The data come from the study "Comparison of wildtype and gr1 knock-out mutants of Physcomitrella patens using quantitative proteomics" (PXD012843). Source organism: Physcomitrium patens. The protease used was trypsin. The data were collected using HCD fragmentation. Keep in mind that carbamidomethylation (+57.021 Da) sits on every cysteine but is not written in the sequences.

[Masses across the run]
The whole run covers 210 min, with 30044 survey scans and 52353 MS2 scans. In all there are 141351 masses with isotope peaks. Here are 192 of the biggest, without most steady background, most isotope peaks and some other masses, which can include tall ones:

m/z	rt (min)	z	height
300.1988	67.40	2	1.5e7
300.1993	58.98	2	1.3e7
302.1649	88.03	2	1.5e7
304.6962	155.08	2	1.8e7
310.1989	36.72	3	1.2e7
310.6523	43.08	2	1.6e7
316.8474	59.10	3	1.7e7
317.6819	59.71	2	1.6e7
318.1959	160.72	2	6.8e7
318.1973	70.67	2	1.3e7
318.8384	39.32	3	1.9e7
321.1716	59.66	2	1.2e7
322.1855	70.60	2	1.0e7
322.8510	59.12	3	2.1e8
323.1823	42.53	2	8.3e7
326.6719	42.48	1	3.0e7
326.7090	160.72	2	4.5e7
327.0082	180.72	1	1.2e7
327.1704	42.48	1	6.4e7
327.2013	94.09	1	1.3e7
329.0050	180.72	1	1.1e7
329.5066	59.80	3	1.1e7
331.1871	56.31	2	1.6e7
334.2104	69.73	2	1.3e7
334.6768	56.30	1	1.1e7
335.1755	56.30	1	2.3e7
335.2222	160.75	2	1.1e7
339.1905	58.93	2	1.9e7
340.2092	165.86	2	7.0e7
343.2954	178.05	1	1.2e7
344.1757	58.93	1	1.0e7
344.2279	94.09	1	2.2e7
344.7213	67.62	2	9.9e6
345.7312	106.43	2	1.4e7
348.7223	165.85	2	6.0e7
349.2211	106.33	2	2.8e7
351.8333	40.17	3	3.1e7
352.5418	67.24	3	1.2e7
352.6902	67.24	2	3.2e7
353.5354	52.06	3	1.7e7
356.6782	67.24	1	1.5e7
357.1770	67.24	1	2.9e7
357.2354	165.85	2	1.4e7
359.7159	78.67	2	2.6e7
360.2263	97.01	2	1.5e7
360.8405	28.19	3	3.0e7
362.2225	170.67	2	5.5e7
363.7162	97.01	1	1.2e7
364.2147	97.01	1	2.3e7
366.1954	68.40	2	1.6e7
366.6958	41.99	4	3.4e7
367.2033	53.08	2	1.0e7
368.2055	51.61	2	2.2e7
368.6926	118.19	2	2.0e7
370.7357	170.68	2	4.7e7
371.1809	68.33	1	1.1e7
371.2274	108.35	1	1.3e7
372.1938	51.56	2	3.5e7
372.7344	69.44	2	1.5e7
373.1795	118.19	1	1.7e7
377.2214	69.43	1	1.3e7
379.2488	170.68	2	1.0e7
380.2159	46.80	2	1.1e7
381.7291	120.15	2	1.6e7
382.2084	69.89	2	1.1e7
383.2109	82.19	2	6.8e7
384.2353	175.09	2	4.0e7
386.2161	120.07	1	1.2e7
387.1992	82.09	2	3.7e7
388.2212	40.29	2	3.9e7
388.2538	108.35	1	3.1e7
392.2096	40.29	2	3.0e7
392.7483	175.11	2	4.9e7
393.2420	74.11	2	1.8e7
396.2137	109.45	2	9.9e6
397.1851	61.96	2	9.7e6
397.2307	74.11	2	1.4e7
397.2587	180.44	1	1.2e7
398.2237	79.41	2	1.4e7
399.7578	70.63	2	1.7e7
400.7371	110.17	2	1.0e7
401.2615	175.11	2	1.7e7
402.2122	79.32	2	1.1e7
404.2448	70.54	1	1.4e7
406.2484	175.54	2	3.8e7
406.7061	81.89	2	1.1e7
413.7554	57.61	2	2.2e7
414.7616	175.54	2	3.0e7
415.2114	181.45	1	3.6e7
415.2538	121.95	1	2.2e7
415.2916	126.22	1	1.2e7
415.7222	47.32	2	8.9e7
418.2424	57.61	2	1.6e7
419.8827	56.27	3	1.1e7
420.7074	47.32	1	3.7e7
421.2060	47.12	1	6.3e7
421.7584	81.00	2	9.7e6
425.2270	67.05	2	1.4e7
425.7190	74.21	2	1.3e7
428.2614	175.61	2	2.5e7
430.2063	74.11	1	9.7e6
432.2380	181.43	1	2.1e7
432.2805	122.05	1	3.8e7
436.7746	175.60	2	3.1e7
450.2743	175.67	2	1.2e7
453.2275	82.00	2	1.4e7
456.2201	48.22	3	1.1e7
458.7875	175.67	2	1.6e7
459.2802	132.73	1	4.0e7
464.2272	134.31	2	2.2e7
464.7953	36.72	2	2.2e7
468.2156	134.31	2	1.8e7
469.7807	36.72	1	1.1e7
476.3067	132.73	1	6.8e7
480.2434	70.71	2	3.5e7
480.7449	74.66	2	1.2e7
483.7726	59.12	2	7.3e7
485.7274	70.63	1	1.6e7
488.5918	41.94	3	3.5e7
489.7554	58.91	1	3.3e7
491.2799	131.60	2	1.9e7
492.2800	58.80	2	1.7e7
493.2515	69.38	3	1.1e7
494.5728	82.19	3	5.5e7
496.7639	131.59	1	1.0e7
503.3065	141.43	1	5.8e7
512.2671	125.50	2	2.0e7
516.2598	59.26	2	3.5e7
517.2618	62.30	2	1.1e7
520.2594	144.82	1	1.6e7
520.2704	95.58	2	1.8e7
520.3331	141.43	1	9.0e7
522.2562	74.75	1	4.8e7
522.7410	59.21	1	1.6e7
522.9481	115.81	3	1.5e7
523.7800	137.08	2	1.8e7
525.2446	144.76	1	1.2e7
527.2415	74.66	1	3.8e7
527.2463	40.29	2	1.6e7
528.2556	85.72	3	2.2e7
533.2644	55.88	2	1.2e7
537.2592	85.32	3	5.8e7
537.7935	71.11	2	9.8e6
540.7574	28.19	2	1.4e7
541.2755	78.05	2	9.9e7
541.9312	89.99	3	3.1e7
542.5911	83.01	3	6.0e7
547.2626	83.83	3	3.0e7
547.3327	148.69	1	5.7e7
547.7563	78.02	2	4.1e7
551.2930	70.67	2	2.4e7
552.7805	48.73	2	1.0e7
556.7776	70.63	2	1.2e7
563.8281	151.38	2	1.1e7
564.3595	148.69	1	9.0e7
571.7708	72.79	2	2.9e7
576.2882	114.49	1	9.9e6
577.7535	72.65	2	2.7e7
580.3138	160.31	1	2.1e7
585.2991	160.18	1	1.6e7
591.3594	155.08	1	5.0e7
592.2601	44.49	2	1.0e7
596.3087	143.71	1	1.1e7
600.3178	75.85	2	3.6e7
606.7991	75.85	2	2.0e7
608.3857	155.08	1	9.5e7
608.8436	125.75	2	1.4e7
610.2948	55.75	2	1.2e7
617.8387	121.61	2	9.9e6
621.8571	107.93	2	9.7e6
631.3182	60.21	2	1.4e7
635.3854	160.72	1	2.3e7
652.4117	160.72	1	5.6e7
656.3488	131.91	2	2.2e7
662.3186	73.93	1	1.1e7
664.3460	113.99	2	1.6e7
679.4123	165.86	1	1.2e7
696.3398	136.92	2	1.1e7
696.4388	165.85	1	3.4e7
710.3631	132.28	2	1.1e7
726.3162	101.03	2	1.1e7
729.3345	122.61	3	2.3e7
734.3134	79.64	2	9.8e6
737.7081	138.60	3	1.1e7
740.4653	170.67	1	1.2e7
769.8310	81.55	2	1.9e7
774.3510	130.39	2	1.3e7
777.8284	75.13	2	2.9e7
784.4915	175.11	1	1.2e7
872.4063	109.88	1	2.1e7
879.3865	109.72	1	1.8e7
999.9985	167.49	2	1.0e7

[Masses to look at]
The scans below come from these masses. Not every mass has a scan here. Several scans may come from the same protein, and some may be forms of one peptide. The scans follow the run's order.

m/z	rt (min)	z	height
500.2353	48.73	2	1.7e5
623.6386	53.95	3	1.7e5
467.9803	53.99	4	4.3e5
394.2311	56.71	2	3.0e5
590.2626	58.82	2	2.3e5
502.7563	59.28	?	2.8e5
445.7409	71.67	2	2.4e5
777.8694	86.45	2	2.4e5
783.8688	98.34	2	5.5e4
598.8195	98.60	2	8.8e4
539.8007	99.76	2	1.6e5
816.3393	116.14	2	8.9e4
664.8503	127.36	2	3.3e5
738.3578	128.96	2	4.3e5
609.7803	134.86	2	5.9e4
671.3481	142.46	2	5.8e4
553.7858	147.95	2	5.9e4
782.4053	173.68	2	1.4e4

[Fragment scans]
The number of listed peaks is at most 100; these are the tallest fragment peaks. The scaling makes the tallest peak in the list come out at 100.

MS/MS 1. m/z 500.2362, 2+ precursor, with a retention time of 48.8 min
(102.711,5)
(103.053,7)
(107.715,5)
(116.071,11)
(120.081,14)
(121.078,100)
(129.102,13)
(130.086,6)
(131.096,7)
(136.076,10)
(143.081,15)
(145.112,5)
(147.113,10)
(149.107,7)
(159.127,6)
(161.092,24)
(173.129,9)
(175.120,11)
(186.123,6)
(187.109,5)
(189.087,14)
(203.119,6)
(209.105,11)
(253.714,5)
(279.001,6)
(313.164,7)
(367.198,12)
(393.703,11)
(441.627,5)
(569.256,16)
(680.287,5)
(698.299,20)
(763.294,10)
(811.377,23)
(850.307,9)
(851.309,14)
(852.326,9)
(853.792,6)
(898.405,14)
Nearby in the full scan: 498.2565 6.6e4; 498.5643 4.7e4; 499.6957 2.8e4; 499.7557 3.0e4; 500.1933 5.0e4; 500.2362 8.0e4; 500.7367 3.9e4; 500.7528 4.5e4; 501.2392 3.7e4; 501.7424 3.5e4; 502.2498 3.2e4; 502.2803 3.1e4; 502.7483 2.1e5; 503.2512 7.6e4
Marked peaks:
- y1 +K, 147.113
- y3 +GY, 367.198
- y5 +SD, 569.256
- y6 +E, 698.299
- y7 +L, 811.377
- y8 +S, 898.405
- b2 +TS, 189.087
- y1-H2O, 129.102
- y1-NH3, 130.086
- y6-H2O, 680.287
- a2, 161.092
- imm Y, 136.076
Top candidate: TSLESDGYK (0.99)

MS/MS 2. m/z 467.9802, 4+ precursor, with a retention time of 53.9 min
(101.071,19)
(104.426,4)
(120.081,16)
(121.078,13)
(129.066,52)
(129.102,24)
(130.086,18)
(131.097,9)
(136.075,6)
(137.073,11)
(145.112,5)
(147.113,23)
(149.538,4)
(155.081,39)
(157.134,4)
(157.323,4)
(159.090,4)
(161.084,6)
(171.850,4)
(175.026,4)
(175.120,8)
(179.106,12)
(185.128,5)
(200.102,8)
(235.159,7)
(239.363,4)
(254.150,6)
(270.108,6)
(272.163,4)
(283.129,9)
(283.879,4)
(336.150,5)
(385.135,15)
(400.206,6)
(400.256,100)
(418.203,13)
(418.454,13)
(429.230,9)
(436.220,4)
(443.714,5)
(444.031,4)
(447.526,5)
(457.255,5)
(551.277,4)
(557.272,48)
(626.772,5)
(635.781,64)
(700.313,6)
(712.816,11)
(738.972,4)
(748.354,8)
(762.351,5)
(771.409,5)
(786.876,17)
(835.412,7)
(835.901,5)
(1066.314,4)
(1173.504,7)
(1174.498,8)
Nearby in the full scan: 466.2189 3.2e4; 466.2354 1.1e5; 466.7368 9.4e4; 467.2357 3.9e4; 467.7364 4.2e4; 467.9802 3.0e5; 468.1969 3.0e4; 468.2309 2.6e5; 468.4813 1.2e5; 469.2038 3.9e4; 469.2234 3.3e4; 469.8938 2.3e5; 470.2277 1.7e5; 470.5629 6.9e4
Marked peaks:
- y1 +K, 147.113
- y4 +PGV, 400.256
- y8++, 457.255
- y11+++ +DKE, 429.230
- y14++ +GDD, 786.876
- y15++ +P, 835.412
- y15+++, 557.272
- y15++++, 418.203
- b2 +AG, 129.066
- b3 +A, 200.102
- y1-H2O, 129.102
- y1-NH3, 130.086
- a2, 101.071
- PG internal, 155.081
- PGV internal, 254.150
- PGD internal, 270.108
- PGDD internal, 385.135
- y15++++ 13C, 418.454
Top candidate: AGAPGDDDKEIERDPGVK (0.90)

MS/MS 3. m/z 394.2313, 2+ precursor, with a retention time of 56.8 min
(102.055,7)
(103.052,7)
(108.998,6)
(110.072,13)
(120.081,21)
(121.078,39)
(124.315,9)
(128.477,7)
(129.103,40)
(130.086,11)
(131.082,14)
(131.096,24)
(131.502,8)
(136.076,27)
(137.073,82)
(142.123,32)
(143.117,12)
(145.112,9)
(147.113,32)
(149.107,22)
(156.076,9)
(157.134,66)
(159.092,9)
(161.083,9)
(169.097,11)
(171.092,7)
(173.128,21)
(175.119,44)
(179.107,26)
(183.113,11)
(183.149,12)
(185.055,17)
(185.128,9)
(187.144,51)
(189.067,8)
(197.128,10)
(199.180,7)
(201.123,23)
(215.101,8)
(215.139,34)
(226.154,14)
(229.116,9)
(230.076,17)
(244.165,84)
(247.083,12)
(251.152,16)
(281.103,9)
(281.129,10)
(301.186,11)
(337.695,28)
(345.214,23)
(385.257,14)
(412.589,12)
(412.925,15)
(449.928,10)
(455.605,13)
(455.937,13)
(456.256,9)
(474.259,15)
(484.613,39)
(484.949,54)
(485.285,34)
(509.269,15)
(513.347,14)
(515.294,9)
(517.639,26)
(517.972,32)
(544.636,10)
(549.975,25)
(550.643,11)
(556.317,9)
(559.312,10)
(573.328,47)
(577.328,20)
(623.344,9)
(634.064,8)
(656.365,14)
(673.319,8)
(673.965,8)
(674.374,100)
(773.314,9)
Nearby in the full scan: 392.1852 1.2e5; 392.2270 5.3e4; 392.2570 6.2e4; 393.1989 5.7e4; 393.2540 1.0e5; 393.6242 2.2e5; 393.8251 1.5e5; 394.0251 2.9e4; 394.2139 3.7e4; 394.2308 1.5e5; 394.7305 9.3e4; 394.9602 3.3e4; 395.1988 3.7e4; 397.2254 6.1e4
Marked peaks:
- y1 +K, 147.113
- y2 +P, 244.165
- y3 +T, 345.214
- y4 +E, 474.259
- y5 +V, 573.328
- y6 +T, 674.374
- y6++, 337.695
- b2 +IT, 215.139
- y1-H2O, 129.103
- y1-NH3, 130.086
- y2-H2O, 226.154
- y4-NH3++, 229.116
- y6-H2O, 656.365
- b2-H2O, 197.128
- b6-H2O, 623.344
- a2, 187.144
- imm E, 102.055
Top candidate: ITVETPK (0.99)

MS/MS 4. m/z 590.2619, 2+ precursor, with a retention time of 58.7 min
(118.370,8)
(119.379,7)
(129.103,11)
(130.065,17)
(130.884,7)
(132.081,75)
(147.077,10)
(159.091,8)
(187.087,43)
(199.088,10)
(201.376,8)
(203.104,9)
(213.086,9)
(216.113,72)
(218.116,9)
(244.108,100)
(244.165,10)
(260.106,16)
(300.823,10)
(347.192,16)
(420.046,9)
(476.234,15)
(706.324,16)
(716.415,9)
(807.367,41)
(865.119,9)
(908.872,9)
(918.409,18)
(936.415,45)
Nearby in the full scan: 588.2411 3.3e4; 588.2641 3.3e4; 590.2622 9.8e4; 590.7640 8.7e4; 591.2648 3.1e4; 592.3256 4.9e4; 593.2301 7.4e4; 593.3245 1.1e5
Marked peaks:
- y3 +AEK, 347.192
- y4 +E, 476.234
- y6 +TE, 706.324
- y7 +T, 807.367
- y8 +E, 936.415
- b2 +GW, 244.108
- y1-H2O, 129.103
- y8-H2O, 918.409
- a2, 216.113
- TT internal, 203.104
- imm W, 159.091
Top candidate: GWETTEEAEK (0.99)

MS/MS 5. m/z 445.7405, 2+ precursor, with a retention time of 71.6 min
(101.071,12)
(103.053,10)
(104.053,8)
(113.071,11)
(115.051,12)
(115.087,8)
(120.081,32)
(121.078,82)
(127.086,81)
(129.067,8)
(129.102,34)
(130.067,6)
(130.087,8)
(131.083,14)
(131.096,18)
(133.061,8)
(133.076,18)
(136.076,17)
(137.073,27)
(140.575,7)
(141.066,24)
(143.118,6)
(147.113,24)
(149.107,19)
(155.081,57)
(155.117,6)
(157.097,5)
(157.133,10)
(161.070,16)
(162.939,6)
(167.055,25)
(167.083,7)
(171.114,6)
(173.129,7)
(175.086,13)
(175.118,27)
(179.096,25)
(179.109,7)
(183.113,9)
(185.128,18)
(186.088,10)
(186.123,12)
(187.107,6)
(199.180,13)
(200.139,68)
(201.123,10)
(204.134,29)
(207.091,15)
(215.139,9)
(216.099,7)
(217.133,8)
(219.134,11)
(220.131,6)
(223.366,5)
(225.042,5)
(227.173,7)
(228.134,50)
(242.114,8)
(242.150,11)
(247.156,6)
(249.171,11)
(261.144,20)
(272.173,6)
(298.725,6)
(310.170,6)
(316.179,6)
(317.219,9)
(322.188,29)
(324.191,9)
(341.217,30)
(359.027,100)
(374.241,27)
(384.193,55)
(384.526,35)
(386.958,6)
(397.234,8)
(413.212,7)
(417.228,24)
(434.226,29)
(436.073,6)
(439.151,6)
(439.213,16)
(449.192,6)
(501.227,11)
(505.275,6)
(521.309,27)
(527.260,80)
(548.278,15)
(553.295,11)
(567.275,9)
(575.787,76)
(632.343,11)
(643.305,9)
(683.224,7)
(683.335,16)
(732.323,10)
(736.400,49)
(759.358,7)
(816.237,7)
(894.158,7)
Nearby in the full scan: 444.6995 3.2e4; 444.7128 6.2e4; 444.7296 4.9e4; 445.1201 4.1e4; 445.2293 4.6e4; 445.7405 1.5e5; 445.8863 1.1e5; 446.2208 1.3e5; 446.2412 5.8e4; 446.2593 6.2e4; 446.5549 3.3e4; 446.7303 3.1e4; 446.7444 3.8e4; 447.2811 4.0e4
Marked peaks:
- y1 +K, 147.113
- y2 +G, 204.134
- y3 +L, 317.219
- y4 +G, 374.241
- y5 +F, 521.309
- y7 +SQ, 736.400
- y8++ +P, 417.228
- b2 +GP, 155.081
- b3 +S, 242.114
- y1-H2O, 129.102
- y1-NH3, 130.087
- y2-H2O, 186.123
- y2-NH3, 187.107
- y4-NH3++, 179.109
- y6-NH3, 632.343
- b2-H2O, 137.073
- a2, 127.086
- GLG internal, 228.134
- imm Q, 101.071
- imm F, 120.081
Top candidate: GPSQFGLGK (0.99)

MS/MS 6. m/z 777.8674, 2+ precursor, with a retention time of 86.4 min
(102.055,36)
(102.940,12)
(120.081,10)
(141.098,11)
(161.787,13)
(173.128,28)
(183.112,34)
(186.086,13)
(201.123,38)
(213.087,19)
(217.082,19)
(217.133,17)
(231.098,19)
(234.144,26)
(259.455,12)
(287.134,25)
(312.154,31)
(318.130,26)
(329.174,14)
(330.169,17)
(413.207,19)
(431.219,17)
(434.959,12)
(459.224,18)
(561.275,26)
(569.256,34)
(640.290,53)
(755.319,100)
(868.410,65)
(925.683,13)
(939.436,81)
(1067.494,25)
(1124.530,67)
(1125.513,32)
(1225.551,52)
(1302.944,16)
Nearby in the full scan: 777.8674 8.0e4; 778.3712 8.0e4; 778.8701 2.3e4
Marked peaks:
- y2 +SK, 234.144
- y5 +GDY, 569.256
- y6 +A, 640.290
- y7 +D, 755.319
- y8 +I, 868.410
- y9 +A, 939.436
- y10 +Q, 1067.494
- y11 +G, 1124.530
- y12 +T, 1225.551
- b2 +LS, 201.123
- b3 +E, 330.169
- b4 +T, 431.219
- b2-H2O, 183.112
- b3-H2O, 312.154
- b4-H2O, 413.207
- a2, 173.128
- GQ internal, 186.086
- ET-H2O internal, 213.087
- SE internal, 217.082
- ET internal, 231.098
- TGQ internal, 287.134
- SET internal, 318.130
- imm E, 102.055
Top candidate: LSETGQAIDAGDYSK (0.99)

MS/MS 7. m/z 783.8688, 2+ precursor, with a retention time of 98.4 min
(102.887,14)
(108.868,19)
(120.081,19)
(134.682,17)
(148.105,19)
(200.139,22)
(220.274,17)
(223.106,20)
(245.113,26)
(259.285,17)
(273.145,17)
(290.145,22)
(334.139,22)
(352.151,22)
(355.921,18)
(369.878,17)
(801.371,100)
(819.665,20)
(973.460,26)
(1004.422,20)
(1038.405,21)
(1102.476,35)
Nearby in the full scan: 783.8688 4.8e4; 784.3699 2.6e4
Marked peaks:
- y2 +DR, 290.145
- y7, 801.371
- y9 +TA, 973.460
- b3 +SYT, 352.151
- b3-H2O, 334.139
- a2, 223.106
Top candidate: SYTLETAPTPTDDR (0.90)

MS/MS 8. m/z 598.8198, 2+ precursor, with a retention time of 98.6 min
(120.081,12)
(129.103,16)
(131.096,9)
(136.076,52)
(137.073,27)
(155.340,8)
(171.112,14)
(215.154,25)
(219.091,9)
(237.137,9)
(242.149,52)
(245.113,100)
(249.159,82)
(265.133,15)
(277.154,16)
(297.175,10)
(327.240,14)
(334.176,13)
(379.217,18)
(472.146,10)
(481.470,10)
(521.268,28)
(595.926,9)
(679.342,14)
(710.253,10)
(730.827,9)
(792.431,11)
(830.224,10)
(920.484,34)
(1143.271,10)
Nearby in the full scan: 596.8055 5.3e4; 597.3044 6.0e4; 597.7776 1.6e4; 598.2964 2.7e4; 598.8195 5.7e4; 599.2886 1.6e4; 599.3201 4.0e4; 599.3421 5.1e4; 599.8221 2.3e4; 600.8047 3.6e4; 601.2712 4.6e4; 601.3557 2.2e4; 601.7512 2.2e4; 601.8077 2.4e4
Marked peaks:
- y4, 521.268
- y6 +GT, 679.342
- y7 +I, 792.431
- y9 +GA, 920.484
- b2 +YI, 277.154
- b3 +G, 334.176
- y1-H2O, 129.103
- a2, 249.159
- IGA internal, 242.149
- imm Y, 136.076
Top candidate: YIGAIGTPYNK (0.99)

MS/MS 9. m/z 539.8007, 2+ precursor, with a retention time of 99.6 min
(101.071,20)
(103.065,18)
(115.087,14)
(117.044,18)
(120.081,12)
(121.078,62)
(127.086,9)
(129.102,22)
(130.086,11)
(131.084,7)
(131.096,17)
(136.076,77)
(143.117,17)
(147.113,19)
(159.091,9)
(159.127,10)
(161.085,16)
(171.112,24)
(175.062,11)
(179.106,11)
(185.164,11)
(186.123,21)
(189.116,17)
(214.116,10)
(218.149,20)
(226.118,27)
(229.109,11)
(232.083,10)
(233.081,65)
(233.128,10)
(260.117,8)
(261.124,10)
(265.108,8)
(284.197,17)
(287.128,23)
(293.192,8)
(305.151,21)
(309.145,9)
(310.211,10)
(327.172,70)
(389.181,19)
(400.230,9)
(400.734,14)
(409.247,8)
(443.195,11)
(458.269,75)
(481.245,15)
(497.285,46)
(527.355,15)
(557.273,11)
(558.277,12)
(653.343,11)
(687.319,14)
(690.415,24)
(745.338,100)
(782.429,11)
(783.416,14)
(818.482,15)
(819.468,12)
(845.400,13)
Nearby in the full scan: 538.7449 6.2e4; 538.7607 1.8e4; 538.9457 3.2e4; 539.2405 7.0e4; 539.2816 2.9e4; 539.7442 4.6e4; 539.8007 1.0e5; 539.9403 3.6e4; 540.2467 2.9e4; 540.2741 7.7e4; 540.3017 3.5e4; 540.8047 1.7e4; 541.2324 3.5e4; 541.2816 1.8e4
Marked peaks:
- y1 +K, 147.113
- y2 +A, 218.149
- y5 +PIV, 527.355
- y6 +Y, 690.415
- y7 +Q, 818.482
- y8++ +P, 458.269
- b2 +YP, 261.124
- b3 +Q, 389.181
- y1-H2O, 129.102
- y1-NH3, 130.086
- a2, 233.128
- IVA internal, 284.197
- PIV internal, 310.211
- imm Q, 101.071
- imm Y, 136.076
Top candidate: YPQYPIVAK (0.99)

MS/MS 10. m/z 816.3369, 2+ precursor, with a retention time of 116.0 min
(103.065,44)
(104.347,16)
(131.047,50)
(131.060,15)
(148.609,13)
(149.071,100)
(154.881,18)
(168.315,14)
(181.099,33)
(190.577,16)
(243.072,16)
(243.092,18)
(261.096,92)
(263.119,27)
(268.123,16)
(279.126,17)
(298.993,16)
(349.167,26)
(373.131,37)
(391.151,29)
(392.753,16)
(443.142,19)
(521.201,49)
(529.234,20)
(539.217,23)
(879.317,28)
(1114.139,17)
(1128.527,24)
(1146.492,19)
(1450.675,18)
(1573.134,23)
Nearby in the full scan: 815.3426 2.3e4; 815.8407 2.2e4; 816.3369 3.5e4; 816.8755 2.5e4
Marked peaks: none made
Top candidate: no peptide assigned

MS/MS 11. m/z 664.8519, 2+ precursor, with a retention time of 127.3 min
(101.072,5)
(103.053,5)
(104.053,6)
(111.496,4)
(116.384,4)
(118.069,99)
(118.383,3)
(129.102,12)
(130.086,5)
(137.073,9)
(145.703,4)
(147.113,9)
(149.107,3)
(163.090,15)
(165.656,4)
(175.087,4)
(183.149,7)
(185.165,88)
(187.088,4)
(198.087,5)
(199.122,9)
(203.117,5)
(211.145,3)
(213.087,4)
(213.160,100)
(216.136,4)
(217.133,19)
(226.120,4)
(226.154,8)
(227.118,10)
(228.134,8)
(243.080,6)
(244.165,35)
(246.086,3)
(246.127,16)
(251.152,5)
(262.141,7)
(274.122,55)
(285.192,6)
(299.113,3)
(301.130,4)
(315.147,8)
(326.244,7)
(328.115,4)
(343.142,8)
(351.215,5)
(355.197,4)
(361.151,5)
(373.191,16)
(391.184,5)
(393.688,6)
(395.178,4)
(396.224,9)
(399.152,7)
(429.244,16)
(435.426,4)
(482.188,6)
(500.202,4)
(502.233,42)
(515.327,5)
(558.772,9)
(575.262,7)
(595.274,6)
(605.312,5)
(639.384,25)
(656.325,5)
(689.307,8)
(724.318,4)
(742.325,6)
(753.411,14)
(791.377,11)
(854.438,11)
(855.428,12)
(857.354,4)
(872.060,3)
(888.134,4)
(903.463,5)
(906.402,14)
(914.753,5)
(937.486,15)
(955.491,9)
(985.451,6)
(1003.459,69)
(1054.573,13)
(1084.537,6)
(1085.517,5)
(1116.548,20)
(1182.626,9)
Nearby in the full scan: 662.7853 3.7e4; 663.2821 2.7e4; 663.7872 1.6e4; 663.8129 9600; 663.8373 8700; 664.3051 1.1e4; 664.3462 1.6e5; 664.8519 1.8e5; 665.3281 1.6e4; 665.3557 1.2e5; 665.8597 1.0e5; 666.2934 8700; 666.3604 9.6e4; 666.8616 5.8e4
Marked peaks:
- y1 +K, 147.113
- y2 +D, 262.141
- y3 +E, 391.184
- y5 +TI, 605.312
- y7 +DA, 791.377
- y8 +D, 906.402
- y9 +P, 1003.459
- y9++, 502.233
- y10 +L, 1116.548
- y10++, 558.772
- b2 +LV, 213.160
- b3 +L, 326.244
- y1-H2O, 129.102
- y1-NH3, 130.086
- y9-H2O, 985.451
- a2, 185.165
- parent-NH3++, 656.325
- PDD internal, 328.115
- PDDA internal, 399.152
- PDDAT internal, 500.202
Top candidate: LVLPDDATIEDK (0.99)

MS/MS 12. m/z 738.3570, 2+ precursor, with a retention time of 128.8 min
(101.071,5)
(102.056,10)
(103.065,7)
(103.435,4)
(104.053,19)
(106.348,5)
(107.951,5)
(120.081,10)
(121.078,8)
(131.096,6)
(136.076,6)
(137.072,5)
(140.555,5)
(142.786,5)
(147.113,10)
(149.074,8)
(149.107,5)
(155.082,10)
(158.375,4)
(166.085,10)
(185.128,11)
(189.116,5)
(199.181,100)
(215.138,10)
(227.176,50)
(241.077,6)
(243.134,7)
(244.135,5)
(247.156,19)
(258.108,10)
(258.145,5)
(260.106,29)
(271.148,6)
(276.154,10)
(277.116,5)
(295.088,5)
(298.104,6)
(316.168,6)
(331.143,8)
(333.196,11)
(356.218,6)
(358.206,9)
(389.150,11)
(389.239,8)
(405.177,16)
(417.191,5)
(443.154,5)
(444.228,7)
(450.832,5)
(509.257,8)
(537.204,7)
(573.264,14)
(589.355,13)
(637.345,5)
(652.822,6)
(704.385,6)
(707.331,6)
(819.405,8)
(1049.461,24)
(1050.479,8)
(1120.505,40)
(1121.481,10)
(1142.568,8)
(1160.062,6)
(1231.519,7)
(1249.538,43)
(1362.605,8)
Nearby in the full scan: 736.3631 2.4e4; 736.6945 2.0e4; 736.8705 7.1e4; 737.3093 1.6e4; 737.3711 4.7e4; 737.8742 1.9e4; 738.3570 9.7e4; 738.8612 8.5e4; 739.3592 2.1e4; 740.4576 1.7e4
Marked peaks:
- y1 +K, 147.113
- y2 +E, 276.154
- y3 +L, 389.239
- y5 +SL, 589.355
- y6 +D, 704.385
- y7 +D, 819.405
- y9 +DD, 1049.461
- y10 +A, 1120.505
- y11 +E, 1249.538
- y12 +L, 1362.605
- b2 +LL, 227.176
- b3 +E, 356.218
- y2-H2O, 258.145
- y11-H2O, 1231.519
- a2, 199.181
- LE-CO internal, 215.138
- LE internal, 243.134
- imm E, 102.056
Top candidate: LLEADDDDSLLEK (0.99)

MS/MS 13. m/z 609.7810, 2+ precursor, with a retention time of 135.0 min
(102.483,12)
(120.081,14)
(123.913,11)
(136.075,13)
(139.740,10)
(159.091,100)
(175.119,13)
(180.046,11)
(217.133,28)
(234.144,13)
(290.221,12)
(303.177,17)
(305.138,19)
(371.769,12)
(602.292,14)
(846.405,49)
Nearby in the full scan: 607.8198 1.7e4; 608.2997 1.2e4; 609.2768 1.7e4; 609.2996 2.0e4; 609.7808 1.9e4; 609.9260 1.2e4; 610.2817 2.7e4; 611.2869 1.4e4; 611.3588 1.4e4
Marked peaks:
- y1 +R, 175.119
- y2 +Q, 303.177
- y5 +PSD, 602.292
- y7 +PF, 846.405
- imm F, 120.081
- imm W, 159.091
Top candidate: DAWPFPSDQR (0.90)

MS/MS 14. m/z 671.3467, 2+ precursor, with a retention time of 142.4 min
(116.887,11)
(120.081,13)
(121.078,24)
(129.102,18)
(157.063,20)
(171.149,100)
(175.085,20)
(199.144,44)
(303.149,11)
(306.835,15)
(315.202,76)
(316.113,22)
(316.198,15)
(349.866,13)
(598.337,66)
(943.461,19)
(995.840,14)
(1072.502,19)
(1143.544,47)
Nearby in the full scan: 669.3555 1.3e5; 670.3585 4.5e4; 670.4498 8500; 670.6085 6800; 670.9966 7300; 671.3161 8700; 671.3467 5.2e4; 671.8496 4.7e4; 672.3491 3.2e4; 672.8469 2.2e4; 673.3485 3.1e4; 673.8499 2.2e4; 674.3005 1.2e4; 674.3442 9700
Marked peaks:
- y3 +PAK, 315.202
- y5 +PW, 598.337
- y8 +DMV, 943.461
- y9 +E, 1072.502
- y10 +A, 1143.544
- b2 +VV, 199.144
- y1-H2O, 129.102
- a2, 171.149
- AED internal, 316.113
Top candidate: VVAEDMVPWPAK (0.90)

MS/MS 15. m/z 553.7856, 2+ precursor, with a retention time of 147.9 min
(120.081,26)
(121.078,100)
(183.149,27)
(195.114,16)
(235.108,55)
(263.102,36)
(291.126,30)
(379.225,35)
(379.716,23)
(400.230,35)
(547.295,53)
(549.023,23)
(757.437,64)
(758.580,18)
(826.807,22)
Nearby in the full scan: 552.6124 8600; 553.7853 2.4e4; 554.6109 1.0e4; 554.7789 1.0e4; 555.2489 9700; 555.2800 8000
Marked peaks:
- y4, 400.230
- y5 +F, 547.295
- y7 +PL, 757.437
- y7++, 379.225
- b2 +DF, 263.102
- a2, 235.108
- imm F, 120.081
Top candidate: DFSPLFPGAR (0.90)

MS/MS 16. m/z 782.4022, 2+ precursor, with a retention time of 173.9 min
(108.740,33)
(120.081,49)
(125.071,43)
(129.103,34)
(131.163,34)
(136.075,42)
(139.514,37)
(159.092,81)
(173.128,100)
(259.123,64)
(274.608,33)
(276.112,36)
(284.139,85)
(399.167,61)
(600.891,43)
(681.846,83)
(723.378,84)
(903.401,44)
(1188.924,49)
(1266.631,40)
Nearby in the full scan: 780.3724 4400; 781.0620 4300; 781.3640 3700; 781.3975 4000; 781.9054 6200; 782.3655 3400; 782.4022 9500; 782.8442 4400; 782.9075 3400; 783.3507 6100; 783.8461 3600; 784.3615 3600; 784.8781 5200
Marked peaks: none made
Top candidate: unassigned

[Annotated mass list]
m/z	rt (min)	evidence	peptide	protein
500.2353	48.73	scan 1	TSLESDGYK	SOUL heme-binding protein (A9RNA0)
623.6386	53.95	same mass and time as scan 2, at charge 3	AGAPGDDDKEIERDPGVK	Uncharacterized protein (A0A2K1JHR3)
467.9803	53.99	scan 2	AGAPGDDDKEIERDPGVK	Uncharacterized protein (A0A2K1JHR3)
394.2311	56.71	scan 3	ITVETPK	SOUL heme-binding protein (A9RNA0)
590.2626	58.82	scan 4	GWETTEEAEK	Methyltransferase (A9SWV7)
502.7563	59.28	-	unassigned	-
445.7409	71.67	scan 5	GPSQFGLGK	Methyltransferase (A9SWV7)
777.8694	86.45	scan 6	LSETGQAIDAGDYSK	a variant or close relative of Maintenance of Photosystem II under High light 2 C-terminal domain-containing protein (A0A2K1IFU5)
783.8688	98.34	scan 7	SYTLETAPTPTDDR	SOUL heme-binding protein (A9RNA0)
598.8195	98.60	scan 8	YIGAIGTPYNK	SOUL heme-binding protein (A9RNA0)
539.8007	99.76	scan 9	YPQYPIVAK	NAD-dependent epimerase/dehydratase domain-containing protein (A9SGB7)
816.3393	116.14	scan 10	unassigned	-
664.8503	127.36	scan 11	LVLPDDATIEDK	UTP--glucose-1-phosphate uridylyltransferase (A9S087)
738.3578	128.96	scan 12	LLEADDDDSLLEK	Maintenance of Photosystem II under High light 2 C-terminal domain-containing protein (A0A2K1IFU5)
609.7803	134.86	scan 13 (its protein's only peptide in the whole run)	DAWPFPSDQR	a variant or close relative of Protein transport protein SEC23 (A0A2K1KWG9) (rests on one peptide)
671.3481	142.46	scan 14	VVAEDMVPWPAK	UTP--glucose-1-phosphate uridylyltransferase (A9S087)
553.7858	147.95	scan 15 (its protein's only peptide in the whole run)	DFSPLFPGAR	Uncharacterized protein (A9SRN5) (rests on one peptide)
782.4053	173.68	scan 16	unassigned	-

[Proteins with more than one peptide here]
- Scans 1, 3, 7 and 8: 4 peptides of SOUL heme-binding protein (LOC112277005, A9RNA0). These scans cover residues 8-14, 58-68, 124-137 and 171-179 of its 211 residues.
- Scans 4 and 5: 2 peptides of Methyltransferase (LOC112284584, A9SWV7). These scans cover residues 7-15 and 300-309 of its 595 residues.
- Scans 6 and 12: 2 peptides of Maintenance of Photosystem II under High light 2 C-terminal domain-containing protein (LOC112276691, A0A2K1IFU5) or of its close relatives.
- Scans 11 and 14: 2 peptides of UTP--glucose-1-phosphate uridylyltransferase (LOC112288713, A9S087). These scans cover residues 177-188 and 459-470 of its 474 residues.